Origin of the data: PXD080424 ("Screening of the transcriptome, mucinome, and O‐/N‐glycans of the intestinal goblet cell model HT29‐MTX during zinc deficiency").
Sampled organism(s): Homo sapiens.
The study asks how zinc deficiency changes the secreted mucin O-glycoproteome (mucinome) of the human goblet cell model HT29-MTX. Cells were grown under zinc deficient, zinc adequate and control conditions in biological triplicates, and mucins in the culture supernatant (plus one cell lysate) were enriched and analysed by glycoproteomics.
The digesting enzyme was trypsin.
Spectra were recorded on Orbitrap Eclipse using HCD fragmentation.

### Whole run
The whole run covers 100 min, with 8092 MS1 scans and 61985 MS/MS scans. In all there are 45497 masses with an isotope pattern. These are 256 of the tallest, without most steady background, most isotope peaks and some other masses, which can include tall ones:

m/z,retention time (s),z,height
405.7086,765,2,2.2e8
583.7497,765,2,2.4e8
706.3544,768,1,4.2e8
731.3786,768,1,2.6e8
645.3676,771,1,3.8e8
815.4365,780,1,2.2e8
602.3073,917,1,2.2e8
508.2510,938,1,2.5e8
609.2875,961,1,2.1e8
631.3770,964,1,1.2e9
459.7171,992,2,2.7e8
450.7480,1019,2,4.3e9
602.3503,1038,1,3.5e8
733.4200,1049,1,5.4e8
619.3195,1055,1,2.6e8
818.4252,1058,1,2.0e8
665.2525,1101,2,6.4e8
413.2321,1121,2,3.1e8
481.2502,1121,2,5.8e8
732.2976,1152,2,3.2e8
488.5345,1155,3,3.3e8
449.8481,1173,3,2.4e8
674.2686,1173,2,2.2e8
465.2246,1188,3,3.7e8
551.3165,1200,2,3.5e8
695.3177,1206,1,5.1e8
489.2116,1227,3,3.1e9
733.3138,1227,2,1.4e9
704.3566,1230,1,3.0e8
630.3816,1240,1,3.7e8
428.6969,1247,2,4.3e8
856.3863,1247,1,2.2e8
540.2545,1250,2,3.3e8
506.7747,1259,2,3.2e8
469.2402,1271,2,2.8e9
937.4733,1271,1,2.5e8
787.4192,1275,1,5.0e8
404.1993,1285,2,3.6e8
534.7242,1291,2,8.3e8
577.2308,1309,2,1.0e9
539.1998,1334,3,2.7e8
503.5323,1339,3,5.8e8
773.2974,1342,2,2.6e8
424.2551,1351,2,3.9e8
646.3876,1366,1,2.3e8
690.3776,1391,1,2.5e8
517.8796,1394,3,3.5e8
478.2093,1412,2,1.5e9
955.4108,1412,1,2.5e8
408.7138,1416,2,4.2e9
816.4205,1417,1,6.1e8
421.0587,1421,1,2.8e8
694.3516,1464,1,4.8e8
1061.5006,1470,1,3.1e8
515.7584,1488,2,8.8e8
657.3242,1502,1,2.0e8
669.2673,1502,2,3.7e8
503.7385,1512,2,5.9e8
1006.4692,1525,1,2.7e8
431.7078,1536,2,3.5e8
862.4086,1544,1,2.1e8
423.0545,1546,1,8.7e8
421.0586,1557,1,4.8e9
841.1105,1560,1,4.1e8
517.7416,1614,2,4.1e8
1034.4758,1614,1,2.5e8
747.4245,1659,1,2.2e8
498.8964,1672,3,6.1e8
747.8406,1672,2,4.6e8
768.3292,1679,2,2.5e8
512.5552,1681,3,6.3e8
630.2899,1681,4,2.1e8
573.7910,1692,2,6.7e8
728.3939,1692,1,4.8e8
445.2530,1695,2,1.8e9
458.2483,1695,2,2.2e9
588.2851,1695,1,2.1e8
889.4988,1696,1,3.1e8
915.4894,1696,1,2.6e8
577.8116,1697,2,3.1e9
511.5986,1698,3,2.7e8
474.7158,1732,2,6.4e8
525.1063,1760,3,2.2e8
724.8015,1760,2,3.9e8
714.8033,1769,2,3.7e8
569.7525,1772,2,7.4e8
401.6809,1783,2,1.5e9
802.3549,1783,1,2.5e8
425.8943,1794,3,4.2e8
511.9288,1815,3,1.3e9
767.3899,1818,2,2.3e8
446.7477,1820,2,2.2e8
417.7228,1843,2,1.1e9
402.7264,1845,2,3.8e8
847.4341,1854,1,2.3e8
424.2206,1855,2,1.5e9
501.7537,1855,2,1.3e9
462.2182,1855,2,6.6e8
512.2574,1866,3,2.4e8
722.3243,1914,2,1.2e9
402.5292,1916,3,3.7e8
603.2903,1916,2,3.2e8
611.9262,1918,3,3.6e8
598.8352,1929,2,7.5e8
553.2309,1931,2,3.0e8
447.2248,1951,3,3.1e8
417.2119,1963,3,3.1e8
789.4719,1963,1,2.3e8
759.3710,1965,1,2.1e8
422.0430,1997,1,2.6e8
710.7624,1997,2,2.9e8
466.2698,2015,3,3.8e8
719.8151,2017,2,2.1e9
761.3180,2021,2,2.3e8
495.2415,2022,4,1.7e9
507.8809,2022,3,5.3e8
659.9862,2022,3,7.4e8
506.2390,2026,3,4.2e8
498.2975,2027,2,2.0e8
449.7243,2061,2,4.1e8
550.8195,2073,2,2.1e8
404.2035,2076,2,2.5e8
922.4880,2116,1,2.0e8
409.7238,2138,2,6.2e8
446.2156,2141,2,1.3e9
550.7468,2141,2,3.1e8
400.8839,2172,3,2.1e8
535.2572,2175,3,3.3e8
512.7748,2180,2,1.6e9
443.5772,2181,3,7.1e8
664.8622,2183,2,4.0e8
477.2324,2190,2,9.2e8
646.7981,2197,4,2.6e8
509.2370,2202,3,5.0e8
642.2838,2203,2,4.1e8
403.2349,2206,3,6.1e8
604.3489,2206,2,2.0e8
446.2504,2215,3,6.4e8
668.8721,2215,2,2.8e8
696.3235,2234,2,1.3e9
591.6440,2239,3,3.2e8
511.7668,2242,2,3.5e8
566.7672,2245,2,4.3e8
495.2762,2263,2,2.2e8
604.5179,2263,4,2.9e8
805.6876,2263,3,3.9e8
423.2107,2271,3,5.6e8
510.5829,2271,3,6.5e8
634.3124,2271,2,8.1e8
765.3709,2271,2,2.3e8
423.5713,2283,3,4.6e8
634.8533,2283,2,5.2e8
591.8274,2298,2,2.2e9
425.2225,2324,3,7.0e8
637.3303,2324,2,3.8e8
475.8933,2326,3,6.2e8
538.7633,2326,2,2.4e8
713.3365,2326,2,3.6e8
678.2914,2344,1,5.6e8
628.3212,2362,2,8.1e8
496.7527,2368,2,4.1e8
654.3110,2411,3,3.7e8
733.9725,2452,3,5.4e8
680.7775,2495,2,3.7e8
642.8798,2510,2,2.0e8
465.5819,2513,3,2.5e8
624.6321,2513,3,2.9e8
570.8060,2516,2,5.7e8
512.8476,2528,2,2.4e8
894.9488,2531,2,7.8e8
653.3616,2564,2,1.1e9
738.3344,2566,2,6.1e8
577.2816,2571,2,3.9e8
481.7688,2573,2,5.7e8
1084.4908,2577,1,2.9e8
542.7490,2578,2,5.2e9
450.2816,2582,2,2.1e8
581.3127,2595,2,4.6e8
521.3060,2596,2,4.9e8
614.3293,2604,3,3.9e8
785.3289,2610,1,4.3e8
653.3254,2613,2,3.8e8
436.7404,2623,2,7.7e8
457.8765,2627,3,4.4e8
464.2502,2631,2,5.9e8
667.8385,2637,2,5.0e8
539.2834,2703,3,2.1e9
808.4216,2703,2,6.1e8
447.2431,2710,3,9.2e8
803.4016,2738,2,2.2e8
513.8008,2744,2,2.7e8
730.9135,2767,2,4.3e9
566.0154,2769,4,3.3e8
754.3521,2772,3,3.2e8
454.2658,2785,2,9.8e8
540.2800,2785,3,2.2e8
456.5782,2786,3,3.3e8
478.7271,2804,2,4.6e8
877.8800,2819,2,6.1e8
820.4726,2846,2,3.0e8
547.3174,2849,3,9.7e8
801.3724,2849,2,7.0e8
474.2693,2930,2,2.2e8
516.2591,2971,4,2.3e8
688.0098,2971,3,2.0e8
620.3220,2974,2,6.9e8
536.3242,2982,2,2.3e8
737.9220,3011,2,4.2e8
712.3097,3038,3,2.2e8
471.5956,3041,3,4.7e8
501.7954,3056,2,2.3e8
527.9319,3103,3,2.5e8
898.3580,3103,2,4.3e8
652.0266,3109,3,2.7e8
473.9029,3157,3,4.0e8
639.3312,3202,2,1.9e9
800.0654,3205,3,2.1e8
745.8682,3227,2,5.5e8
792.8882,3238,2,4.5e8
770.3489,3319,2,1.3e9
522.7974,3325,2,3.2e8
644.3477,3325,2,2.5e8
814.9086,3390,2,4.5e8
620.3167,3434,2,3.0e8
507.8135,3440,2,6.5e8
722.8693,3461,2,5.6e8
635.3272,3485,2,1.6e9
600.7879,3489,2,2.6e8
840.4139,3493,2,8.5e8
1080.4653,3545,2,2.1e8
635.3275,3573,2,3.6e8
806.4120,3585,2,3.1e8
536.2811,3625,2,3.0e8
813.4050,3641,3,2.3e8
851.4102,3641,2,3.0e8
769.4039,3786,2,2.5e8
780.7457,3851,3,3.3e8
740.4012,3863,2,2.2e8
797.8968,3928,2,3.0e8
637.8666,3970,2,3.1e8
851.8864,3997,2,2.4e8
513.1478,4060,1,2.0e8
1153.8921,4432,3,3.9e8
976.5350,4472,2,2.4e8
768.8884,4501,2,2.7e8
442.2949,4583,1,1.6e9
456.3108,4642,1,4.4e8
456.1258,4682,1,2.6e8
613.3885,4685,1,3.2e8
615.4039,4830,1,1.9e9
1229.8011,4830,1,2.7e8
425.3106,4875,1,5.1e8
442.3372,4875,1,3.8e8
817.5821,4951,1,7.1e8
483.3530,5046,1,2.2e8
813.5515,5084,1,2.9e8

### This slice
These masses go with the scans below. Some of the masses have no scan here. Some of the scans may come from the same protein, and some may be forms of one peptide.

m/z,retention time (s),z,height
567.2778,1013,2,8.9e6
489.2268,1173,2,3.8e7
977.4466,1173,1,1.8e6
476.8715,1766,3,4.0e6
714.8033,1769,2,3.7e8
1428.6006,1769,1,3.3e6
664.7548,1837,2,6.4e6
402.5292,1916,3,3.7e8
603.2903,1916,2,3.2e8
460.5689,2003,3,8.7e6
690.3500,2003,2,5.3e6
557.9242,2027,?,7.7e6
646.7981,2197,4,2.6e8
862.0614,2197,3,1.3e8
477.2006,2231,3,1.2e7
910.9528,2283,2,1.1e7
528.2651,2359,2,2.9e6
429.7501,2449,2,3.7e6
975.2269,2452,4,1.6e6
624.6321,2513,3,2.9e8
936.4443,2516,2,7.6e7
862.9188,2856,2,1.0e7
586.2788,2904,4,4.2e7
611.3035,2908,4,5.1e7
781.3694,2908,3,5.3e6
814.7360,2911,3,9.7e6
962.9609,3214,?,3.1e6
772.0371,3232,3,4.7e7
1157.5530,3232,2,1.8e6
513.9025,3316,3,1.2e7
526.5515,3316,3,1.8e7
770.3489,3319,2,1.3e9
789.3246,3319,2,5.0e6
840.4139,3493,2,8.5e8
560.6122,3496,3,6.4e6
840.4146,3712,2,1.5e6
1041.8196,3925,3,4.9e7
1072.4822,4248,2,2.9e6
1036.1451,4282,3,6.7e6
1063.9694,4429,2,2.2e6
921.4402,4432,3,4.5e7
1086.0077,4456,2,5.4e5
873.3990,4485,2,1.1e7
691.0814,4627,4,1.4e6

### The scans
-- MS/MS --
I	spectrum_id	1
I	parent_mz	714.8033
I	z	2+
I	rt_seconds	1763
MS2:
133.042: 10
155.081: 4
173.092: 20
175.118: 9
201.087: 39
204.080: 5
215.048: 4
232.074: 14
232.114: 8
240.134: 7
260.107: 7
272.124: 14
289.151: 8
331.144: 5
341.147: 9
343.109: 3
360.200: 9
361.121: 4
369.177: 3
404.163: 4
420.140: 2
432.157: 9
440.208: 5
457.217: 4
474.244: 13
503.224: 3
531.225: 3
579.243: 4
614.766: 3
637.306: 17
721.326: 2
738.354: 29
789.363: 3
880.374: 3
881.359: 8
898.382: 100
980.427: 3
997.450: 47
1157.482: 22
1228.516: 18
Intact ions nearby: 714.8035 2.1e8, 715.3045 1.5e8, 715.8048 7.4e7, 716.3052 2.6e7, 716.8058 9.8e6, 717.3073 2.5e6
Ions assigned:
y1 175.118
y3 360.200
y4 474.244
y5 637.306
y6 738.354
y7 898.382
y8 997.450
y9 1157.482
y9^2 579.243
y10 1228.516
y10^2 614.766
b2 201.087
b3 272.124
b4 432.157
b5 531.225
y4-17 457.217
y6-17 721.326
y7-18 880.374
y7-17 881.359
y8-17 980.427
a2 173.092
a4 404.163
AC(cam)-28 internal 204.080
AC(cam) internal 232.074
C(cam)V-28 internal 232.114
C(cam)V internal 260.107
AC(cam)V internal 331.144
C(cam)VC(cam) internal 420.140
immonium C(cam) 133.042
Top candidate: AEAC(cam)VC(cam)TYNGQR (prob. 99%)

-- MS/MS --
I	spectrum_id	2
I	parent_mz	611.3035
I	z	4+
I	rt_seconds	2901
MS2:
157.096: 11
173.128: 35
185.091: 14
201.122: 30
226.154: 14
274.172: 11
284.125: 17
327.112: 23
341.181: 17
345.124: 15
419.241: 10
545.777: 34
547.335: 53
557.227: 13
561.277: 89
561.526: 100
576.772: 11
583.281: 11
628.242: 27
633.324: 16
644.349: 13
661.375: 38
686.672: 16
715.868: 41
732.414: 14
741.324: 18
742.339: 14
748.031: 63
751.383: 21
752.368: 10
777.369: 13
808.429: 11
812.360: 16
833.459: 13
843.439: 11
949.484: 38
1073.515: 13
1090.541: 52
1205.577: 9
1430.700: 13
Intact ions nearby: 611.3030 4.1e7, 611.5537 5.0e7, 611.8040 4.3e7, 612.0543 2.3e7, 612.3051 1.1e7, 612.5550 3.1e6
Ions assigned:
y4 547.335
y4^2 274.172
y5 661.375
y6 732.414
y7 833.459
y9 1090.541
y9^2 545.777
y10 1205.577
y12 1430.700
y12^2 715.868
y13^2 751.383
y15^2 843.439
y17^2 949.484
y17^3 633.324
y18^3 686.672
y20^3 748.031
y20^4 561.277
b2 201.122
y5-17 644.349
y9-17 1073.515
a2 173.128
SP-28 internal 157.096
SP internal 185.091
PK internal 226.154
PDA internal 284.125
PSC(cam)-18 internal 327.112
PKD internal 341.181
PSC(cam) internal 345.124
PSC(cam)PDA internal 628.242
y20^4 M+1 561.526
Top candidate: LSPSC(cam)PDALAPKDPC(cam)TANPFRK (prob. 99%)

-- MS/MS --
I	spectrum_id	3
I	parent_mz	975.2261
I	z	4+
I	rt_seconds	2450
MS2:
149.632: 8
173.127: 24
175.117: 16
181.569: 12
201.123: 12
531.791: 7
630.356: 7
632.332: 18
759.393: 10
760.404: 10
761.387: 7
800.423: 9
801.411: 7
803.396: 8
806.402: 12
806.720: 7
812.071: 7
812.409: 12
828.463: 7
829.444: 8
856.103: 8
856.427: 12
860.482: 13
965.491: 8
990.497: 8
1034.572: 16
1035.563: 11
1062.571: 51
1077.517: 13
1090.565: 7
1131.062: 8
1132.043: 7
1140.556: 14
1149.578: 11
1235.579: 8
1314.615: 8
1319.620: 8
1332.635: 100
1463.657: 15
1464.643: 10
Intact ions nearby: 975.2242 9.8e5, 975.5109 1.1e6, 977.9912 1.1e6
Ions assigned:
y1 175.117
y6 632.332
y7 760.404
y9 990.497
y10 1077.517
y12 1235.579
y13 1332.635
y14 1463.657
b2 201.123
b6 630.356
b8 828.463
b10 1062.571
b10^2 531.791
b23^3 812.071
y13-18 1314.615
b16-18^2 800.423
b19-18^2 965.491
b22-17^2 1140.556
a2 173.127
a10 1034.572
b23^3 M+1 812.409
Top candidate: TVATTRPTPHPTGAQTQTTFTTHMPSASTEQPTATSR isolated at M+1 (prob. 60%) or TVATTRPTPHPTGAQ(deam)TQTTFTTHMPSASTEQPTATSR (prob. 25%)
The extra dalton could be deamidation or an isotope peak.

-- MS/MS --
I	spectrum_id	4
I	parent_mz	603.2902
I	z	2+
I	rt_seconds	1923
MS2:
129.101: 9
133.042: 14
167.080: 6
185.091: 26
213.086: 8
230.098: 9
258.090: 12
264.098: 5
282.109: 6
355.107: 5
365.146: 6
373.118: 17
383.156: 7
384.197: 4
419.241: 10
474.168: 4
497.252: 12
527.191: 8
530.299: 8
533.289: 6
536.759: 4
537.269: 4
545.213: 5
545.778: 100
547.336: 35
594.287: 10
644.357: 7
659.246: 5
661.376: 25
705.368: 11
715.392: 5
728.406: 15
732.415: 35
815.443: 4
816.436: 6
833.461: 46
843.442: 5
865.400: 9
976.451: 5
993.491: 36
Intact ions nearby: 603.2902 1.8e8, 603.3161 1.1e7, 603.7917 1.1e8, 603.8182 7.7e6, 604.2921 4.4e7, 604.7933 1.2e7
Compared with scan 2, the neutral mass is about 1236.62 Da lighter. Recurring here: scan 2's y4, y5, y6, y7 and y9^2.
Ions assigned:
y4 547.336
y5 661.376
y6 732.415
y7 833.461
y8 993.491
y8^2 497.252
y9^2 545.778
b2 213.086
b3 373.118
b4 474.168
b5 545.213
b6 659.246
y1-18 129.101
y4-17 530.299
y5-17 644.357
y6-17 715.392
y7-18 815.443
y7-17 816.436
y8-17 976.451
y9-17^2 537.269
b3-18 355.107
b5-18 527.191
a2 185.091
p-18^2 594.287
PC(cam)-28 internal 230.098
PC(cam) internal 258.090
immonium C(cam) 133.042
Top candidate: DPC(cam)TANPFRK (prob. 99%)

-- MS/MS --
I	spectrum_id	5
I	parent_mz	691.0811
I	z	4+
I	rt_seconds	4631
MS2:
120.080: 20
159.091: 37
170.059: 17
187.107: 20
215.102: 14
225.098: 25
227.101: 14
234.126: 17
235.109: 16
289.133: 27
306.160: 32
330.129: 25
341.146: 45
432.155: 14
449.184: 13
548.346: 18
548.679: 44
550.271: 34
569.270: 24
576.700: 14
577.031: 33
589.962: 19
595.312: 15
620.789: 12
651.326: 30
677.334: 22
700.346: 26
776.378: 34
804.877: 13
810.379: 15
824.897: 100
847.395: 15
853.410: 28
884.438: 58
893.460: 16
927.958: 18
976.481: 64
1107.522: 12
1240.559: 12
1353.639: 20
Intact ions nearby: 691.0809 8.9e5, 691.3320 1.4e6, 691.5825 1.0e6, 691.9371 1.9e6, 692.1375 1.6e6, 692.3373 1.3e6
Ions assigned:
y16^2 884.438
y16^3 589.962
y17^2 927.958
y18^2 976.481
y18^3 651.326
y19^3 700.346
y20^2 1107.522
b3 449.184
a2 306.160
DVD internal 330.129
immonium F 120.080
immonium W 159.091
Top candidate: WFDVDFPSPGPHGGDKETYNNIIR (prob. 90%)

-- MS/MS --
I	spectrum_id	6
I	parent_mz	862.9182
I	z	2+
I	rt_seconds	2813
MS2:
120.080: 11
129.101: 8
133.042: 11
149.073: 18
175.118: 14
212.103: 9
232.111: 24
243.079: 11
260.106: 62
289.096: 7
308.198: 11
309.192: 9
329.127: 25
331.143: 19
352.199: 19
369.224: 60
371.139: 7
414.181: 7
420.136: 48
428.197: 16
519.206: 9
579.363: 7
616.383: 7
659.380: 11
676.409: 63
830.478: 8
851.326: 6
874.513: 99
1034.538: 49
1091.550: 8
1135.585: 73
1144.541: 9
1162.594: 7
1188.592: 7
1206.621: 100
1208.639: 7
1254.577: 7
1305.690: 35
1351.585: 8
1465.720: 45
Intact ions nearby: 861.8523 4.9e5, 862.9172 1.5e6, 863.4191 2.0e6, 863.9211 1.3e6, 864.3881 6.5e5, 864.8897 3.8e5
Ions assigned:
y1 175.118
y3 369.224
y5 579.363
y6 676.409
y8 874.513
y9 1034.538
y10 1135.585
y11 1206.621
y12 1305.690
y13 1465.720
b2 260.106
b3 420.136
b4 519.206
b7 851.326
y3-17 352.199
y6-17 659.380
b2-17 243.079
a2 232.111
QC(cam) internal 289.096
PPL internal 308.198
C(cam)VA internal 331.143
immonium C(cam) 133.042
Top candidate: MQC(cam)VATC(cam)PTPPLPPR (prob. 99%)

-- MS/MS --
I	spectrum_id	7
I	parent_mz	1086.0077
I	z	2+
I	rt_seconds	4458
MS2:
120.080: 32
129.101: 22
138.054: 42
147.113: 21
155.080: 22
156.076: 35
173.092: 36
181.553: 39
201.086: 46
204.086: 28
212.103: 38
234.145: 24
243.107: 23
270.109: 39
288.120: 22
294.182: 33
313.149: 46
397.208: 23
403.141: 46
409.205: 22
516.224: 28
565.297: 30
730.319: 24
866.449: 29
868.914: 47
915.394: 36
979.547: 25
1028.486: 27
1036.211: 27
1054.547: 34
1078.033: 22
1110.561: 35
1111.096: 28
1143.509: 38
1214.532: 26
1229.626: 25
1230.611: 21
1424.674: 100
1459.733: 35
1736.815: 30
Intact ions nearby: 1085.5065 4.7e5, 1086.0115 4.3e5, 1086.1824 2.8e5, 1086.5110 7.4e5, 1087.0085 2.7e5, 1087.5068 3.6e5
Ions assigned:
y1 156.076
y2 243.107
y3 403.141
y4 516.224
y6 730.319
y8 915.394
y10 1143.509
y11 1214.532
y13 1424.674
y16 1736.815
y16^2 868.914
b2 201.086
b3 288.120
b10 1028.486
b3-18 270.109
a2 173.092
PN internal 212.103
PNT internal 313.149
PLAD internal 397.208
immonium F 120.080
Top candidate: AESFPNTPLADLGQDVIC(cam)SH (prob. 99%)

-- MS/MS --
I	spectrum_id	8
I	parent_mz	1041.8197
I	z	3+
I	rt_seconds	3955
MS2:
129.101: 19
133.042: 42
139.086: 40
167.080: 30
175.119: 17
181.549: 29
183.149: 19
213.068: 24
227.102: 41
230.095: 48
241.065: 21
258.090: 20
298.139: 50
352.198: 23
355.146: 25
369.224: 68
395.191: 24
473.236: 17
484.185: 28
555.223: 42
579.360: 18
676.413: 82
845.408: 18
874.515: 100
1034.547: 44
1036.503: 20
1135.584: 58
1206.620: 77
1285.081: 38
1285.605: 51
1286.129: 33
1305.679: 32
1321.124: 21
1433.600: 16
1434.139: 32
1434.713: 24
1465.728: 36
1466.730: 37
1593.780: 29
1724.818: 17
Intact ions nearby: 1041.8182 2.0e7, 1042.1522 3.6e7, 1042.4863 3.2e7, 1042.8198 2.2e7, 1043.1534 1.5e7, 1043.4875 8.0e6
Relative to scan 6, the neutral mass is about 1398.62 Da heavier. Recurring here: scan 6's y5, y6, y8, y9, y10, y11, y12 and y13.
Ions assigned:
y1 175.119
y3 369.224
y5 579.360
y6 676.413
y8 874.515
y9 1034.547
y10 1135.584
y11 1206.620
y12 1305.679
y13 1465.728
y14 1593.780
y15 1724.818
b2 258.090
b3 355.146
b4 484.185
b5 555.223
y3-17 352.198
a1 133.042
a2 230.095
PE internal 227.102
PEA internal 298.139
PPEA internal 395.191
PIFD internal 473.236
y13 M+1 1466.730
Top candidate: C(cam)PPEAPIFDEDKMQC(cam)VATC(cam)PTPPLPPR (prob. 99%)

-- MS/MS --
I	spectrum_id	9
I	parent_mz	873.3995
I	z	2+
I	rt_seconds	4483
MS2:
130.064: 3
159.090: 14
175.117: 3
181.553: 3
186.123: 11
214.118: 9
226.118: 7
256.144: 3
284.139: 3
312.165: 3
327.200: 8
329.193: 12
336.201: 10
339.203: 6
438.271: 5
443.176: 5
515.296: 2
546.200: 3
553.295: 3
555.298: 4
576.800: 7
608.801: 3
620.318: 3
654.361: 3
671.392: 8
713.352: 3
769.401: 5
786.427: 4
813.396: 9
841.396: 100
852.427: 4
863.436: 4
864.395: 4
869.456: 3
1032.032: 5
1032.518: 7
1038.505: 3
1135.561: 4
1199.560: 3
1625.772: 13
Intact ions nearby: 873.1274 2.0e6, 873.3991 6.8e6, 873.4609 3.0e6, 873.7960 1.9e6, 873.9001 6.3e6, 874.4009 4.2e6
Ions assigned:
y1 175.117
y3 329.193
y6 671.392
y7 786.427
y10^2 608.801
b3 443.176
y3-17 312.165
y5-17 555.298
y6-17 654.361
y7-17 769.401
y8-64 869.456
y10-17 1199.560
y10-64^2 576.800
p-64^2 841.396
p-18^2 864.395
PWM(ox)D internal 546.200
immonium W 159.090
Top candidate: C(pyrocam)LWSPWM(ox)DVSRPGR (prob. 30%) or C(pyrocam)LWSP(ox)WMDVSRPGR (prob. 5%)
The doubt is over which residue is modified.

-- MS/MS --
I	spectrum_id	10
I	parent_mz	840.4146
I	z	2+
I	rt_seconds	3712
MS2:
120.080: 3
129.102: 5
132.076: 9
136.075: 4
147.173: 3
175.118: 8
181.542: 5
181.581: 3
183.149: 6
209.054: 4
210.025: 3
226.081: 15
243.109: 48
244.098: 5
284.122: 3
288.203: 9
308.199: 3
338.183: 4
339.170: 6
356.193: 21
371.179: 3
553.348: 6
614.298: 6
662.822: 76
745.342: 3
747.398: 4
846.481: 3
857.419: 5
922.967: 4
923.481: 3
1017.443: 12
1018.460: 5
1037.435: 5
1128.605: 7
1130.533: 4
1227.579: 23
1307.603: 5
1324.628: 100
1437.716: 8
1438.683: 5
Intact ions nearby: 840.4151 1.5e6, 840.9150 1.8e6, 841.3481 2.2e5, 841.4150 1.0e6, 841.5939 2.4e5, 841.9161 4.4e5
Ions assigned:
y1 175.118
y2 288.203
y6 857.419
y7 1017.443
y8 1130.533
y9 1227.579
y9^2 614.298
y10 1324.628
y10^2 662.822
y11 1437.716
b2 243.109
b3 356.193
y10-17 1307.603
b2-17 226.081
b3-18 338.183
b3-17 339.170
LPP internal 308.199
immonium Y 136.075
Top candidate: NQLPPIC(cam)YNYEIR (prob. 99%)

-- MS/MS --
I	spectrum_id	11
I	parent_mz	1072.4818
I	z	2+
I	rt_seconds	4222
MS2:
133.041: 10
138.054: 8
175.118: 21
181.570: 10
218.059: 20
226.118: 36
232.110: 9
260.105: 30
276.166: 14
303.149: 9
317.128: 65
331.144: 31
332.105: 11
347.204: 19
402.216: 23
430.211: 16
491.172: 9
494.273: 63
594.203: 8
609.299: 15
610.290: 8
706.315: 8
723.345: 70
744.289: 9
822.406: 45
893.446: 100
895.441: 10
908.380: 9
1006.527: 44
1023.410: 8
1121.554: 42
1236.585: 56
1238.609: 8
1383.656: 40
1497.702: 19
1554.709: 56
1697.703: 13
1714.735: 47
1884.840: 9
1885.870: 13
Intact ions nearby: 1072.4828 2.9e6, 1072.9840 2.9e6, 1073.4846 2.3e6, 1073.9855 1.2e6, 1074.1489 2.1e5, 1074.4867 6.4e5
Ions assigned:
y1 175.118
y2 276.166
y3 347.204
y4 494.273
y5 609.299
y6 723.345
y7 822.406
y8 893.446
y9 1006.527
y10 1121.554
y11 1236.585
y12 1383.656
y13 1497.702
y14 1554.709
y15 1714.735
y17 1884.840
b2 260.105
b3 317.128
b4 430.211
b8 908.380
b9 1023.410
y6-17 706.315
y11-17^2 610.290
y15-17 1697.703
b7-17 744.289
a2 232.110
a4 402.216
C(cam)G internal 218.059
C(cam)GL internal 331.144
C(cam)GN internal 332.105
C(cam)GLC(cam) internal 491.172
immonium C(cam) 133.041
Top candidate: VC(cam)GLC(cam)GNFDDIAVNDFATR (prob. 99%)

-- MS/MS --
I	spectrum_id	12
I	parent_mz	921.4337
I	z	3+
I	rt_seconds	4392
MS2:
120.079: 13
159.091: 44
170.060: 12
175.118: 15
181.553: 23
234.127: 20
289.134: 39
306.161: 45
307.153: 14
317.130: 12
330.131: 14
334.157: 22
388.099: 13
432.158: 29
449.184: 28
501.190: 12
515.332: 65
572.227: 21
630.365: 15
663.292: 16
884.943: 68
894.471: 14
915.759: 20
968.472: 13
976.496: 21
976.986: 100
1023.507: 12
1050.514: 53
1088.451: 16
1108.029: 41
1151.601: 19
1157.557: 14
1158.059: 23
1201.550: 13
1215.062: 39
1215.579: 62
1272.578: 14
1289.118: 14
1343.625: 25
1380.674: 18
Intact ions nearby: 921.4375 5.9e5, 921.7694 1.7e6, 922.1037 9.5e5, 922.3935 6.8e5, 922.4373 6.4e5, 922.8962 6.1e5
Relative to scan 5, the neutral mass is about 0.98 Da heavier. Shared peaks include scan 5's b3. Shifted by that mass, divided by the ion's charge: scan 5's y16^2 to 884.943, y18^2 to 976.986, y20^2 to 1108.029.
Ions assigned:
y1 175.118
y4 515.332
y5 630.365
y7 894.471
y8 1023.507
y9 1151.601
y12 1380.674
y16^2 884.943
y18^2 976.986
y19^2 1050.514
y20^2 1108.029
y21^2 1157.557
y22^2 1215.062
b2 334.157
b3 449.184
y18-17^2 968.472
a2 306.161
p-17^3 915.759
DVD internal 330.131
immonium F 120.079
immonium W 159.091
y21^2 M+1 1158.059
Top candidate: WFDVDFPSPGPHGGDKETYN(deam)NIIR (prob. 95%)

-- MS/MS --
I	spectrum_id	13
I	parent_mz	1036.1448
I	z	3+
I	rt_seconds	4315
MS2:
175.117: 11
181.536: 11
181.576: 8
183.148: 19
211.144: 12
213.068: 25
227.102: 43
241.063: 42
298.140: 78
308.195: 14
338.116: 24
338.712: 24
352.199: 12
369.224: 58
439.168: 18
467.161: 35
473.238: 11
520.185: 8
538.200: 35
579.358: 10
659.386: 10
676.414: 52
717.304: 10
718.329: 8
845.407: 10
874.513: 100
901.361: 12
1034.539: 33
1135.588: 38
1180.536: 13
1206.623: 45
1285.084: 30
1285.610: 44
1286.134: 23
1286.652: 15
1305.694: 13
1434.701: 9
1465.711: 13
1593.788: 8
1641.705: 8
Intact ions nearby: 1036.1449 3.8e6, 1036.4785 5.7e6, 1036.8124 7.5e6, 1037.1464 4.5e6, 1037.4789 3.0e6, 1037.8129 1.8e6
Compared with scan 8, this peptide measures about 17.02 Da lighter. Shared peaks include scan 8's y6, y8, y9, y10, y11, y12, y13 and y14. Moved by the same mass: scan 8's b2 to 241.063, b3 to 338.116, b4 to 467.161, b5 to 538.200.
Ions assigned:
y1 175.117
y3 369.224
y5 579.358
y6 676.414
y6^2 338.712
y8 874.513
y9 1034.539
y10 1135.588
y11 1206.623
y12 1305.694
y13 1465.711
y14 1593.788
b2 241.063
b3 338.116
b4 467.161
b5 538.200
b14 1641.705
b15^2 901.361
y3-17 352.199
y6-17 659.386
b5-18 520.185
a2 213.068
PI-28 internal 183.148
PI internal 211.144
PE internal 227.102
PEA internal 298.140
PPL internal 308.195
PIFD internal 473.238
PIFDED internal 717.304
Top candidate: C(pyrocam)PPEAPIFDEDKMQC(cam)VATC(cam)PTPPLPPR (prob. 75%)

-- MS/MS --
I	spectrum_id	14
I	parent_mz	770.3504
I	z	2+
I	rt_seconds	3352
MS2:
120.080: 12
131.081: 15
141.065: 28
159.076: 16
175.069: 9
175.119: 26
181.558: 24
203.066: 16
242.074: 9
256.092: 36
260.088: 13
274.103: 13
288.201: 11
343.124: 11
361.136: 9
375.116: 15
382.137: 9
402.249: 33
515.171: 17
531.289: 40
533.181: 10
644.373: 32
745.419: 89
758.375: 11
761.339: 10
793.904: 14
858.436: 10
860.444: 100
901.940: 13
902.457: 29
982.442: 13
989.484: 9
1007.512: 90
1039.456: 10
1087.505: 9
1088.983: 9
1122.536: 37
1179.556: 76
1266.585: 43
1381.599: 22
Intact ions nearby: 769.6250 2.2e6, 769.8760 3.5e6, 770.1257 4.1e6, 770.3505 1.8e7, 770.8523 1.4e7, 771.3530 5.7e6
Ions assigned:
y1 175.119
y2 288.201
y3 402.249
y4 531.289
y5 644.373
y6 745.419
y7 860.444
y8 1007.512
y9 1122.536
y10 1179.556
y11 1266.585
y12 1381.599
b2 159.076
b3 274.103
b4 361.136
b6 533.181
b2-18 141.065
b3-18 256.092
b4-18 343.124
b6-18 515.171
a2 131.081
p-18^2 761.339
DS-28 internal 175.069
DS internal 203.066
DSG-18 internal 242.074
DSG internal 260.088
DSGD internal 375.116
immonium F 120.080
Top candidate: GTDSGDFDTLENLR (prob. 99%)

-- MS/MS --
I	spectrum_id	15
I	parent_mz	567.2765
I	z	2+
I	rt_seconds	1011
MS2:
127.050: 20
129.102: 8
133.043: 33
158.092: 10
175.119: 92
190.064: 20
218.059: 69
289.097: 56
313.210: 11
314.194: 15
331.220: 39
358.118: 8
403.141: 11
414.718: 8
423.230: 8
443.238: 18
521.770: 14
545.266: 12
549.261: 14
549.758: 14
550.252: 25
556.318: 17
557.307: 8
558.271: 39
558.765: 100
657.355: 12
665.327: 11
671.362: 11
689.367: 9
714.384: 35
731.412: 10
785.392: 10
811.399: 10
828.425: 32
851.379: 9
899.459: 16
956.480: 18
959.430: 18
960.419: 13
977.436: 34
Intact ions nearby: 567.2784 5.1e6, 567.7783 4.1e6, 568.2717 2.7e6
Ions assigned:
y1 175.119
y2 331.220
y6 731.412
y7^2 423.230
b2 218.059
b3 289.097
b4 403.141
b9 959.430
y1-17 158.092
y2-18 313.210
y2-17 314.194
y3-17 443.238
y4-17 556.318
y5-17 657.355
y6-17 714.384
y7-17 828.425
y7-17^2 414.718
y8-17 899.459
y9-17 956.480
a1 133.043
a2 190.064
p-18^2 558.271
p-17^2 558.765
Top candidate: C(cam)GANGTIERR (prob. 99%)

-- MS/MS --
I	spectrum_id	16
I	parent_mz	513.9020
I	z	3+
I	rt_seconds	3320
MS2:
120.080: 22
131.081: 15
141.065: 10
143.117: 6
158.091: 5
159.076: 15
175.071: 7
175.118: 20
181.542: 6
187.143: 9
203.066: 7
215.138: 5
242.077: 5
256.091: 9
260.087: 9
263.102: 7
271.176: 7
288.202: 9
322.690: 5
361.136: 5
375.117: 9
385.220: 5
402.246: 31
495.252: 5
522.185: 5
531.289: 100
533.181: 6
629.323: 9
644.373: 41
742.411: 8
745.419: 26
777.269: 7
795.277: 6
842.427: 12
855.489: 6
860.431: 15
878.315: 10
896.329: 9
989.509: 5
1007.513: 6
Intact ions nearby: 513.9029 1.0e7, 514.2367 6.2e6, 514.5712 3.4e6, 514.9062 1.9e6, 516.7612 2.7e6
Same neutral mass as scan 14, at another charge. Recurring here: scan 14's y1, y2, y3, y4, y5, y6, y7 and y8.
Ions assigned:
y1 175.118
y2 288.202
y3 402.246
y4 531.289
y5 644.373
y5^2 322.690
y6 745.419
y7 860.431
y8 1007.513
b2 159.076
b4 361.136
b6 533.181
b8 795.277
b9 896.329
y1-17 158.091
y2-17 271.176
y3-17 385.220
y7-18 842.427
y8-18 989.509
y8-18^2 495.252
b2-18 141.065
b3-18 256.091
b8-18 777.269
b9-18 878.315
a2 131.081
DS-28 internal 175.071
TL-28 internal 187.143
DS internal 203.066
TL internal 215.138
DSG-18 internal 242.077
DSG internal 260.087
DF internal 263.102
DSGD internal 375.117
immonium F 120.080
Top candidate: GTDSGDFDTLENLR (prob. 99%)

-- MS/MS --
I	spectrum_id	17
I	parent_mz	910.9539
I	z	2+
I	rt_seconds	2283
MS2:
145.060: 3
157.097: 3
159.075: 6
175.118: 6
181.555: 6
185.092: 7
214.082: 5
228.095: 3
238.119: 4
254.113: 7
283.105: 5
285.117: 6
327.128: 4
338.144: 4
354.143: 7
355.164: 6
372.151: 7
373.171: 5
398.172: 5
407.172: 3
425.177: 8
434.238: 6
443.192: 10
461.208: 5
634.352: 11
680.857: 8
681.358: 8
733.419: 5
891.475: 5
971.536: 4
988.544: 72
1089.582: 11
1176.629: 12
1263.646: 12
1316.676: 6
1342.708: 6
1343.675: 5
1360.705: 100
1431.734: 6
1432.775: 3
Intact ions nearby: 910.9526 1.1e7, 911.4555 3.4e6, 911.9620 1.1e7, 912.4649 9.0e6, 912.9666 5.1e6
Ions assigned:
y1 175.118
y4 434.238
y6 634.352
y7 733.419
y9 891.475
y10 988.544
y11 1089.582
y12 1176.629
y13 1263.646
y14 1360.705
y14^2 680.857
y15 1431.734
b2 159.075
y14-18 1342.708
y14-17 1343.675
b4-18 285.117
b5-18 372.151
b6-18 443.192
SG internal 145.060
PS-28 internal 157.097
PS internal 185.092
PSST internal 373.171
y14^2 M+1 681.358
Top candidate: ASGSSAPSSTPGTVSLSTAR (prob. 99%)

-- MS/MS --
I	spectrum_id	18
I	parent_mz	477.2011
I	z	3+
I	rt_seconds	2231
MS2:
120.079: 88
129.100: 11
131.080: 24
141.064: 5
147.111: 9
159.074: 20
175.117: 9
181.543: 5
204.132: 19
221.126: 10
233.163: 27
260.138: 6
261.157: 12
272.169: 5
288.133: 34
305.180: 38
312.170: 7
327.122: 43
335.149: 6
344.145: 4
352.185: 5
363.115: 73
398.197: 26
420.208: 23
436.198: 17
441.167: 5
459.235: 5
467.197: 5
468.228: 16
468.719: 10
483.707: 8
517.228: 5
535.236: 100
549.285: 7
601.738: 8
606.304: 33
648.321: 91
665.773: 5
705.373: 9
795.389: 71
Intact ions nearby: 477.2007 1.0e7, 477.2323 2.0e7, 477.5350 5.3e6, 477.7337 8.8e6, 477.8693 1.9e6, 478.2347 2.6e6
Ions assigned:
y1 175.117
y2 335.149
y3 436.198
y4 549.285
y5 606.304
y6 705.373
y10^2 601.738
y11^2 665.773
Top candidate: VQC(cam)SPDVGLTC(cam)R plus a calcium ion in place of two protons (+37.947 Da), site not determined (prob. 40%)

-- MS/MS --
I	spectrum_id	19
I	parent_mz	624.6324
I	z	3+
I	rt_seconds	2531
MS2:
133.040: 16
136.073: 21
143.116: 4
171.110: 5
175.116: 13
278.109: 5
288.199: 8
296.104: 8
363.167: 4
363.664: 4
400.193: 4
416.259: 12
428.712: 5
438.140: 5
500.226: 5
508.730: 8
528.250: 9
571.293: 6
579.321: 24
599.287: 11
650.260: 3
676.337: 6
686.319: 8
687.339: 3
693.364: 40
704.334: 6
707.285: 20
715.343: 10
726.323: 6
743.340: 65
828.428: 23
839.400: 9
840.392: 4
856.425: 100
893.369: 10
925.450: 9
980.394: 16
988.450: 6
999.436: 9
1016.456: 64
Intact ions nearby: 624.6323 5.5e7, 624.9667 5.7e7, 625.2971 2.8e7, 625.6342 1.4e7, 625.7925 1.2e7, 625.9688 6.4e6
Ions assigned:
y1 175.116
y2 288.199
y3 416.259
y4 579.321
y5 693.364
b3 400.193
b4 528.250
b5 599.287
b6 686.319
b7 743.340
b8 856.425
b8^2 428.712
b9 1016.456
b9^2 508.730
y5-17 676.337
b7-18^2 363.167
b7-17^2 363.664
b8-17 839.400
b9-17 999.436
a5 571.293
a7 715.343
a8 828.428
GL-28 internal 143.116
GL internal 171.110
C(cam)YN internal 438.140
immonium Y 136.073
Top candidate: NREQASGLC(cam)YNYQIR (prob. 99%)

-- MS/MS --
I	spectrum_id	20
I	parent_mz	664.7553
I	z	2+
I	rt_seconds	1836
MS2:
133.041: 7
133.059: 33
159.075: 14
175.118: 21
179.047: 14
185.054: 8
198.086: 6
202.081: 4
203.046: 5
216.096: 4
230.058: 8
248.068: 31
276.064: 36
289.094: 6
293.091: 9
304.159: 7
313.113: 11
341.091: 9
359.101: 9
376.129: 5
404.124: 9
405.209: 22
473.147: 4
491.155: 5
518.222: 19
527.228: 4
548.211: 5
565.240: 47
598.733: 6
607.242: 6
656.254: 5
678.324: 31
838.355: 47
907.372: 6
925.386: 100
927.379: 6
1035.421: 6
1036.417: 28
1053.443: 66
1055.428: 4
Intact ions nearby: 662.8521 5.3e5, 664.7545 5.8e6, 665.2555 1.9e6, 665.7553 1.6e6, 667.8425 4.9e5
Ions assigned:
y1 175.118
y2 304.159
y3 405.209
y4 565.240
y5 678.324
y6 838.355
y7 925.386
y8 1053.443
y8^2 527.228
y9^2 607.242
b2 276.064
b3 404.124
b4 491.155
y4-17 548.211
y7-18 907.372
y8-17 1036.417
y8-18^2 518.222
y9-17^2 598.733
b4-18 473.147
a2 248.068
a3 376.129
QS-18 internal 198.086
QS internal 216.096
C(cam)Q internal 289.094
Top candidate: N(deam)C(cam)QSC(cam)LC(cam)TER (prob. 99%)

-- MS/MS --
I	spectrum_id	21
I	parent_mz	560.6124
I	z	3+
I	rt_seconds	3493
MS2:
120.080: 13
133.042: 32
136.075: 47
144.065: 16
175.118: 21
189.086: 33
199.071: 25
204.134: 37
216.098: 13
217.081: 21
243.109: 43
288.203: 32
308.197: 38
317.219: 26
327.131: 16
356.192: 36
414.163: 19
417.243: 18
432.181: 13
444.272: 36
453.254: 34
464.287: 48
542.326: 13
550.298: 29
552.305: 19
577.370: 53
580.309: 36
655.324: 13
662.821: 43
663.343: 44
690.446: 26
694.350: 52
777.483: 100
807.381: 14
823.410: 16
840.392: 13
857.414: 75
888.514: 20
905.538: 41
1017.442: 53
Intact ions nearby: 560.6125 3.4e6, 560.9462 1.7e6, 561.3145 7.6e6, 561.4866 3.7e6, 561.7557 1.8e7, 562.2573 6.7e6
Same neutral mass as scan 10, at another charge, but 4 min earlier. Recurring here: scan 10's b2, b3, y1, y2, y6, y7 and y10^2.
Ions assigned:
y1 175.118
y2 288.203
y3 417.243
y4 580.309
y5 694.350
y6 857.414
y7 1017.442
y10^2 662.821
b2 243.109
b3 356.192
b5 550.298
b7 823.410
y6-17 840.392
LPP internal 308.197
immonium C(cam) 133.042
immonium Y 136.075
Top candidate: NQLPPIC(cam)YNYEIR (prob. 99%)

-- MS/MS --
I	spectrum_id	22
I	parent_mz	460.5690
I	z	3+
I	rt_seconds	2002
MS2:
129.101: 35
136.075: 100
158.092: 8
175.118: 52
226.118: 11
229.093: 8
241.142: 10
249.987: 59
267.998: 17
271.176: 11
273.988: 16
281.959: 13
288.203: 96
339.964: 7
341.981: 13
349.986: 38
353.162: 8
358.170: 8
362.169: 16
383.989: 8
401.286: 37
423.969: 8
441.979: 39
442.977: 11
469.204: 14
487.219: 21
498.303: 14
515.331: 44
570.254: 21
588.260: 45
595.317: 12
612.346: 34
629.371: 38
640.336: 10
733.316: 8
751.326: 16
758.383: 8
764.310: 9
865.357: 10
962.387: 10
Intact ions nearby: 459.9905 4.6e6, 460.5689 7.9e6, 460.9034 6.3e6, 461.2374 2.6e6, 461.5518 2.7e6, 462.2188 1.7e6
Ions assigned:
y1 175.118
y2 288.203
y3 401.286
y4 515.331
y5 629.371
b4 358.170
b5 487.219
b6 588.260
b7 751.326
b8 865.357
y1-17 158.092
y2-17 271.176
y4-17 498.303
y5-17 612.346
b5-18 469.204
b6-18 570.254
b7-18 733.316
b9-17 962.387
NN internal 229.093
immonium Y 136.075
Top candidate: GGDKETYNNIIR (prob. 99%)

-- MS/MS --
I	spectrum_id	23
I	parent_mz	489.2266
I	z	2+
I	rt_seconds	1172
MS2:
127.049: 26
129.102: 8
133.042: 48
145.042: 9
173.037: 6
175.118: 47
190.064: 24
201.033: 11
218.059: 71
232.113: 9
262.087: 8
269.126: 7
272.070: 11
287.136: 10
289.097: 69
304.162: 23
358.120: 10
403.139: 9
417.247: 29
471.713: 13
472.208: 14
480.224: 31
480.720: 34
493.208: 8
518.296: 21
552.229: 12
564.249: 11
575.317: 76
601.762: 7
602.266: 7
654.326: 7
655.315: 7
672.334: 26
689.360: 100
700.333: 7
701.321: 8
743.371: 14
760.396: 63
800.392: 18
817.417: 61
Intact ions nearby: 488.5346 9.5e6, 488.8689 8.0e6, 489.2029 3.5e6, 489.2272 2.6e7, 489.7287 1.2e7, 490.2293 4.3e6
Relative to scan 15, the neutral mass is about 156.10 Da lighter. Shared peaks include scan 15's b2, b3, b4 and y1. Moved by the same mass: that scan's y6 to 575.317 (y5 here).
Ions assigned:
y1 175.118
y2 304.162
y3 417.247
y4 518.296
y5 575.317
y6 689.360
y7 760.396
y8 817.417
b2 218.059
b3 289.097
b4 403.139
y2-17 287.136
y6-17 672.334
y7-17 743.371
y8-17 800.392
a1 133.042
a2 190.064
p-18^2 480.224
Top candidate: C(cam)GANGTIER (prob. 99%)

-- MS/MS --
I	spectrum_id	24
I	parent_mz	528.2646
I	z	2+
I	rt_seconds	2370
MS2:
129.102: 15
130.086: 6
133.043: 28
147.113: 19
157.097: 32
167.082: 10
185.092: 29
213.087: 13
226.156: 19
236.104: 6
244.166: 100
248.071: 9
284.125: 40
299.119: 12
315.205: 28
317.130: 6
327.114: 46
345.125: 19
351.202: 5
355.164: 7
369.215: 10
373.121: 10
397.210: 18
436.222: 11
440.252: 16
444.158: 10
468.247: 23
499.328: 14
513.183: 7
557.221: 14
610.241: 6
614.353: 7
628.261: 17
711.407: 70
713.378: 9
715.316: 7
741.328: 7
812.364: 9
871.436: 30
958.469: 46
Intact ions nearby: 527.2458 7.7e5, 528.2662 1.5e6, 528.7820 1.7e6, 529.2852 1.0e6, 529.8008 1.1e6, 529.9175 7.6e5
Ions assigned:
y1 147.113
y2 244.166
y3 315.205
y5 499.328
y6 614.353
y7 711.407
y8 871.436
y8^2 436.222
y9 958.469
b2 185.092
b3 345.125
b7 741.328
b8 812.364
y1-18 129.102
y1-17 130.086
y2-18 226.156
b2-18 167.082
b3-18 327.114
a2 157.097
a3 317.130
PD internal 213.087
SC(cam) internal 248.071
PDA internal 284.125
C(cam)PD internal 373.121
PDAL internal 397.210
C(cam)PDA internal 444.158
PDALA internal 468.247
immonium C(cam) 133.043
Top candidate: PSC(cam)PDALAPK (prob. 99%)

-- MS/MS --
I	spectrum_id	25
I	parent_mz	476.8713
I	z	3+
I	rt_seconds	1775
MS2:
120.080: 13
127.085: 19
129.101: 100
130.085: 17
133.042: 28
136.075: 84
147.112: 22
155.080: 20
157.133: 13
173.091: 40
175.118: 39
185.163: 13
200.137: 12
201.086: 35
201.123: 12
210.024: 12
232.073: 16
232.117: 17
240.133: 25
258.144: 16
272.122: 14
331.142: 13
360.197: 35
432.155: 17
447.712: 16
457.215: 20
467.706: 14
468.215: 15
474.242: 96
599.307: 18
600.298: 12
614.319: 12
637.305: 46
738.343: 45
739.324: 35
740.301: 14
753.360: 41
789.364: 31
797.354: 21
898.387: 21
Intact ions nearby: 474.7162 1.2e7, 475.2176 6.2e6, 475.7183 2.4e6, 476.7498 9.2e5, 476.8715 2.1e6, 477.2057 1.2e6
Same neutral mass as scan 1, at another charge and at about the same time. Recurring here: scan 1's b3, b4, y1, y3, y4, y5, y6 and y7.
Ions assigned:
y1 175.118
y3 360.197
y4 474.242
y5 637.305
y6 738.343
y7 898.387
b2 201.086
b3 272.122
b4 432.155
y4-17 457.215
a2 173.091
AC(cam) internal 232.073
AC(cam)V internal 331.142
immonium C(cam) 133.042
immonium Y 136.075
Top candidate: AEAC(cam)VC(cam)TYNGQR (prob. 99%)

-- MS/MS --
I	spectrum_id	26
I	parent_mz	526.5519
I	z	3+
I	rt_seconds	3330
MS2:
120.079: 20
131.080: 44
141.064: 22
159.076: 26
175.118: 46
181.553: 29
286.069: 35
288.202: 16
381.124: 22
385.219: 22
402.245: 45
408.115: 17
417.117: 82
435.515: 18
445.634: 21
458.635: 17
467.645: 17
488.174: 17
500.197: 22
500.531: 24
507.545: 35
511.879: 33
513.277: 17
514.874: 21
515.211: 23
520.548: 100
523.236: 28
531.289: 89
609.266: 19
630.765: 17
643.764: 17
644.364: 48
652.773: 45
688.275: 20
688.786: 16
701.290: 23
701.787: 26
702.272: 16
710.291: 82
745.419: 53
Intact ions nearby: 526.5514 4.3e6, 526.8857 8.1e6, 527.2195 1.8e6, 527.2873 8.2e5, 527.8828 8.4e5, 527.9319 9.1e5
Relative to scan 14, the neutral mass is about 37.95 Da heavier. Recurring here: that scan's b2, y1, y2, y3, y4, y5 and y6.
Ions assigned:
y1 175.118
y2 288.202
y3 402.245
y4 531.289
y5 644.364
y6 745.419
y8^2 523.236
y10^2 609.266
y11^2 652.773
y11^3 435.515
y12^2 710.291
y13^3 507.545
b2 159.076
y3-17 385.219
y4-18 513.277
y11-18^2 643.764
y12-18^2 701.290
b2-18 141.064
a2 131.080
p-18^3 520.548
immonium F 120.079
y12-18^2 M+1 701.787
Top candidate: GTDSGDFDTLENLR and a calcium ion in place of two protons (+37.947 Da), position not fixed by the fragments (prob. 90%)

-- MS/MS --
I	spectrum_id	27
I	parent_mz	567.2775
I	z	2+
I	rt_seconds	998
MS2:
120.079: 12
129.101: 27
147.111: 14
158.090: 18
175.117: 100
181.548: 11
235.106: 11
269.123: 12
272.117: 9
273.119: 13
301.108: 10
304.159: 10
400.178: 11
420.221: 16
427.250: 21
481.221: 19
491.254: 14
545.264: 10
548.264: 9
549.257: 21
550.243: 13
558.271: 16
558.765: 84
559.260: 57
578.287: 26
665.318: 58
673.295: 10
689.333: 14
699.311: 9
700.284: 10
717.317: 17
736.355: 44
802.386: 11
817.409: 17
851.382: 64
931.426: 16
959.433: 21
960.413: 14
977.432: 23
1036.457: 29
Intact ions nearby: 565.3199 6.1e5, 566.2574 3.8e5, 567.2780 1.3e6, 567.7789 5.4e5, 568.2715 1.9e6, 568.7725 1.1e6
Against scan 23, the neutral mass is about 156.10 Da heavier. Shared peaks include that scan's y1, y2 and y8.
Ions assigned:
y1 175.117
y2 304.159
y8 817.409
y9 977.432
b7 717.317
b9 959.433
y1-17 158.090
y9-17 960.413
b7-17 700.284
p-18^2 558.271
p-17^2 558.765
NGT internal 273.119
Top candidate: RC(cam)GANGTIER (prob. 99%)

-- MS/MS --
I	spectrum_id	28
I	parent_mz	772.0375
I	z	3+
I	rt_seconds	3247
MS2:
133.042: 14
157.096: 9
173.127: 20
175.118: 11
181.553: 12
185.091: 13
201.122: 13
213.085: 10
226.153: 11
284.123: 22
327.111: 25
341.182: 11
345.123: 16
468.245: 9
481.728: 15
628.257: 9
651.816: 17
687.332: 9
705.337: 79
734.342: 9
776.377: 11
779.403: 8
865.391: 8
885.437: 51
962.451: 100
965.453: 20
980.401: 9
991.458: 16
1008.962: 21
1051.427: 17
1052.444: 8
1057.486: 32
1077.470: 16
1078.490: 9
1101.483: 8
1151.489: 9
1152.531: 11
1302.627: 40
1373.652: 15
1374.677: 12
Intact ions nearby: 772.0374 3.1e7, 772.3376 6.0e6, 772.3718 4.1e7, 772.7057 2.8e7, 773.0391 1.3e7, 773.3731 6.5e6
Against scan 2, the neutral mass is about 128.09 Da lighter. Recurring here: that scan's b2. Moved by the same mass, divided by the ion's charge: scan 2's y9 to 962.451 (y8 here), y9^2 to 481.728 (y8^2 here), y10 to 1077.470 (y9 here), y12 to 1302.627 (y11 here), y12^2 to 651.816 (y11^2 here).
Ions assigned:
y1 175.118
y7 865.391
y8 962.451
y8^2 481.728
y9 1077.470
y11 1302.627
y11^2 651.816
y12 1373.652
y12^2 687.332
y14^2 779.403
y16^2 885.437
y17^2 965.453
y18^2 1008.962
y19^2 1057.486
y20^3 734.342
b2 201.122
a2 173.127
SP-28 internal 157.096
SP internal 185.091
PD internal 213.085
PK internal 226.153
PDA internal 284.123
PSC(cam)-18 internal 327.111
PKD internal 341.182
PSC(cam) internal 345.123
PDALA internal 468.245
immonium C(cam) 133.042
Top candidate: LSPSC(cam)PDALAPKDPC(cam)TANPFR (prob. 99%)

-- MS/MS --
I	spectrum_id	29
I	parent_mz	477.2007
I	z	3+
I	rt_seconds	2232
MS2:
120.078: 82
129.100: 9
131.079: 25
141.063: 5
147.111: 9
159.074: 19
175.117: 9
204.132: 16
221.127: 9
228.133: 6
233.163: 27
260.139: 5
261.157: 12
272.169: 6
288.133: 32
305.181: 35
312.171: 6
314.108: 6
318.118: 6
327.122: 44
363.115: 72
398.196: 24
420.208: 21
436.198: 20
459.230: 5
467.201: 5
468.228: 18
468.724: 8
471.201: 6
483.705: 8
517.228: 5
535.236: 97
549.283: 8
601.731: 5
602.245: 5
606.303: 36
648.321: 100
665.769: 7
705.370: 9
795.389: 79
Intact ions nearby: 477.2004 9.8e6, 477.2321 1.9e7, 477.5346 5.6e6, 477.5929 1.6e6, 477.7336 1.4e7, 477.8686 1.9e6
Ions assigned:
y1 175.117
y3 436.198
y4 549.283
y5 606.303
y6 705.370
y10^2 601.731
y11^2 665.769
b2 228.133
y2-17 318.118
p-18^3 471.201
Top candidate: VQC(cam)SPDVGLTC(cam)R, carrying a calcium ion in place of two protons (+37.947 Da) at an undetermined site (prob. 40%)

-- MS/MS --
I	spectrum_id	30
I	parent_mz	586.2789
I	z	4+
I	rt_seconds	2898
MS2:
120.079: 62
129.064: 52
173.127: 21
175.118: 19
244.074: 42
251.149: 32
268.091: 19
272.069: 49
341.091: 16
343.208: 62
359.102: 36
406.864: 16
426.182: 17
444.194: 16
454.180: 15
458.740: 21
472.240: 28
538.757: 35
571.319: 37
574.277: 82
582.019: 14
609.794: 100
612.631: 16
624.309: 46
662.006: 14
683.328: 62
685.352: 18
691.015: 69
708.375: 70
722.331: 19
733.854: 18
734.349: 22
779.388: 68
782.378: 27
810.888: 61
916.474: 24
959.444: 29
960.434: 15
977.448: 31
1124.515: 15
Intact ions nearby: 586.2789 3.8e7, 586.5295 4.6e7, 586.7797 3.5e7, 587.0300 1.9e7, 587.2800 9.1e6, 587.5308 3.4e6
Ions assigned:
y1 175.118
y3 343.208
y5 571.319
y6 708.375
y8 916.474
y8^2 458.740
y9^2 538.757
y10^2 574.277
y11^2 609.794
y11^3 406.864
y12^2 683.328
y13^2 733.854
y14^2 782.378
y15^2 810.888
y17^3 624.309
y18^3 662.006
y19^3 691.015
b2 272.069
b3 359.102
b6 722.331
b9 977.448
b10 1124.515
b3-18 341.091
b4-18 454.180
b9-18 959.444
b9-17 960.434
a2 244.074
p-17^4 582.019
LH internal 251.149
immonium F 120.079
y13^2 M+1 734.349
Top candidate: (pyro)-QC(cam)SILHGPTFAAC(cam)HAHVEPAR (prob. 99%)

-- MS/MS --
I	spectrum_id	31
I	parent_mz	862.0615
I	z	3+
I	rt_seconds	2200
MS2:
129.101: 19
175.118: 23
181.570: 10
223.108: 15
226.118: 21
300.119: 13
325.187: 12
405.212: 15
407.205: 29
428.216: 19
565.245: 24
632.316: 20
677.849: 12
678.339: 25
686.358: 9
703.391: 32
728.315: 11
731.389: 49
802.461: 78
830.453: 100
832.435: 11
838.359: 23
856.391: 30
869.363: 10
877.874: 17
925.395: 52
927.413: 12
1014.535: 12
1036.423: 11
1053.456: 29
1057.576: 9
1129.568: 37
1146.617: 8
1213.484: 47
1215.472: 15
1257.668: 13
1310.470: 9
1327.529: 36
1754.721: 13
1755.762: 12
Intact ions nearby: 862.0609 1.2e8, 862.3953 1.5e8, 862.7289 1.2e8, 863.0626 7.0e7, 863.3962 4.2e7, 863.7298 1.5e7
Relative to scan 20, the neutral mass is about 1255.67 Da heavier. The peaks in common include that scan's y1, y3, y4, y6, y7 and y8.
Ions assigned:
y1 175.118
y3 405.212
y4 565.245
y6 838.359
y7 925.395
y8 1053.456
y9 1213.484
y10 1327.529
y11^2 728.315
y14 1754.721
y14^2 877.874
y15^2 927.413
b3 407.205
b6 632.316
b7 731.389
b8 830.453
b10 1014.535
b11 1129.568
b12 1257.668
b13^2 686.358
y8-17 1036.423
y14-17^2 869.363
b13-17^2 677.849
a2 223.108
a7 703.391
a8 802.461
p-17^3 856.391
PGA internal 226.118
PSD internal 300.119
PGAV internal 325.187
PSDK internal 428.216
Top candidate: SYRPGAVVPSDKNC(cam)QSC(cam)LC(cam)TER (prob. 99%)

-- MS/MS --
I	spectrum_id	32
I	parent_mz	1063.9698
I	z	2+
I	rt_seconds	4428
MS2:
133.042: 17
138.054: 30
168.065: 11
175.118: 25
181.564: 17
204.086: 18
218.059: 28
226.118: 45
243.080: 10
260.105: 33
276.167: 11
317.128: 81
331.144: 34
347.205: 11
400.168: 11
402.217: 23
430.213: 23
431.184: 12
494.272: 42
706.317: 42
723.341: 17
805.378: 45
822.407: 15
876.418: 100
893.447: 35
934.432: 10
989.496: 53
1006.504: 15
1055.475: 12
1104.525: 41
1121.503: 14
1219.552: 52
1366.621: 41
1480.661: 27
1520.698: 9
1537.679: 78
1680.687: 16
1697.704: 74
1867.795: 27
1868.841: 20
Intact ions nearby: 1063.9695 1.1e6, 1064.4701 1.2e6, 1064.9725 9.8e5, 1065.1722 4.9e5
Ions assigned: -
Top candidate: no peptide assigned

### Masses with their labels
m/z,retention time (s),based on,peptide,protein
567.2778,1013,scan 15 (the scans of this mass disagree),C(cam)GANGTIERR,MUC5AC
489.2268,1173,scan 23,C(cam)GANGTIER,MUC5AC
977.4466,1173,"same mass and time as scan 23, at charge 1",C(cam)GANGTIER,MUC5AC
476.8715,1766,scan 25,AEAC(cam)VC(cam)TYNGQR,MUC5AC
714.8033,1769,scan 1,AEAC(cam)VC(cam)TYNGQR,MUC5AC
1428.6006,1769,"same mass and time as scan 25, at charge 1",AEAC(cam)VC(cam)TYNGQR,MUC5AC
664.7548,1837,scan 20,N(deam)C(cam)QSC(cam)LC(cam)TER,MUC5AC
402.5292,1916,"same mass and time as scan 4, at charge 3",DPC(cam)TANPFRK,MUC5AC (or a close relative)
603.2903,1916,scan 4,DPC(cam)TANPFRK,MUC5AC (or a close relative)
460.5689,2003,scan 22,GGDKETYNNIIR,MUC5AC
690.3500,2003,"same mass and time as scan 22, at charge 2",GGDKETYNNIIR,MUC5AC
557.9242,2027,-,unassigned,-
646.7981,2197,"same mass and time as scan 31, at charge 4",SYRPGAVVPSDKNC(cam)QSC(cam)LC(cam)TER,MUC5AC
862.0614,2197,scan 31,SYRPGAVVPSDKNC(cam)QSC(cam)LC(cam)TER,MUC5AC
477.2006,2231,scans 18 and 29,VQC(cam)SPDVGLTC(cam)R with a calcium ion in place of two protons (+37.947 Da); the site is not settled (only a guess),"MUC5AC, if the peptide is right"
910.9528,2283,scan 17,ASGSSAPSSTPGTVSLSTAR,MUC5AC
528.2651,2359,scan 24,PSC(cam)PDALAPK,MUC5AC (or a close relative)
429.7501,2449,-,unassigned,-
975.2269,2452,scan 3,TVATTRPTPHPTGAQTQTTFTTHMPSASTEQPTATSR isolated at M+1 (uncertain),MUC5AC
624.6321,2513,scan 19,NREQASGLC(cam)YNYQIR,MUC5AC
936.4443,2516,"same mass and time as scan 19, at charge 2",NREQASGLC(cam)YNYQIR,MUC5AC
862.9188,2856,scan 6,MQC(cam)VATC(cam)PTPPLPPR,MUC5AC
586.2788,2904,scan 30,(pyro)-QC(cam)SILHGPTFAAC(cam)HAHVEPAR,MUC5AC
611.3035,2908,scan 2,LSPSC(cam)PDALAPKDPC(cam)TANPFRK,MUC5AC (or a close relative)
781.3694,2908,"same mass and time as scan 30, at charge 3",(pyro)-QC(cam)SILHGPTFAAC(cam)HAHVEPAR,MUC5AC
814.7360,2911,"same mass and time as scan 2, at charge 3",LSPSC(cam)PDALAPKDPC(cam)TANPFRK,MUC5AC (or a close relative)
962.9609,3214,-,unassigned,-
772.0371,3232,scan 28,LSPSC(cam)PDALAPKDPC(cam)TANPFR,MUC5AC (or a close relative)
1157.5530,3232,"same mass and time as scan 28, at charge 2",LSPSC(cam)PDALAPKDPC(cam)TANPFR,MUC5AC (or a close relative)
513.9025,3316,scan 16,GTDSGDFDTLENLR,MUC5AC
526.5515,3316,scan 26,GTDSGDFDTLENLR with a calcium ion in place of two protons (+37.947 Da); the site is not settled,MUC5AC
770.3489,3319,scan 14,GTDSGDFDTLENLR,MUC5AC
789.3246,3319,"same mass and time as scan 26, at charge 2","GTDSGDFDTLENLR plus a calcium ion in place of two protons (+37.947 Da), site not determined",MUC5AC
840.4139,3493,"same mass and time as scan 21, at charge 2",NQLPPIC(cam)YNYEIR,MUC5AC
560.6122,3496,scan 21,NQLPPIC(cam)YNYEIR,MUC5AC
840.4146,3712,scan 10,NQLPPIC(cam)YNYEIR,MUC5AC
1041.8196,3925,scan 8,C(cam)PPEAPIFDEDKMQC(cam)VATC(cam)PTPPLPPR,MUC5AC
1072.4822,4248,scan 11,VC(cam)GLC(cam)GNFDDIAVNDFATR,MUC5AC
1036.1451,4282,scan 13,C(pyrocam)PPEAPIFDEDKMQC(cam)VATC(cam)PTPPLPPR (uncertain),"MUC5AC, if the peptide is right"
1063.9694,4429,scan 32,unassigned,-
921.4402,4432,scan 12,WFDVDFPSPGPHGGDKETYN(deam)NIIR,MUC5AC
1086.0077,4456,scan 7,AESFPNTPLADLGQDVIC(cam)SH,MUC5AC
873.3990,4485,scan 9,C(pyrocam)LWSPWM(ox)DVSRPGR (only a guess),"MUC5AC, if the peptide is right"
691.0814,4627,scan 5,WFDVDFPSPGPHGGDKETYNNIIR,MUC5AC

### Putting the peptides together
- Scans 1, 2, 3, 4, 5, 6, 7, 8, 10, 11, 12, 14, 15, 16, 17, 19, 20, 21, 22, 23, 24, 25, 26, 27, 28, 30 and 31: 22 peptides of Mucin-5AC (MUC5AC, P98088). These scans cover residues 1032-1050, 1067-1088, 1094-1114, 1210-1236, 1243-1264, 1272-1283, 1304-1314, 1401-1414, 1458-1472, 1503-1522, 1626-1645, 1655-1667, 1686-1722 and 1752-1775 of its 5654 residues. 4 of the peptides could also come from a close relative. Scans 9, 13, 18 and 29 may belong here too.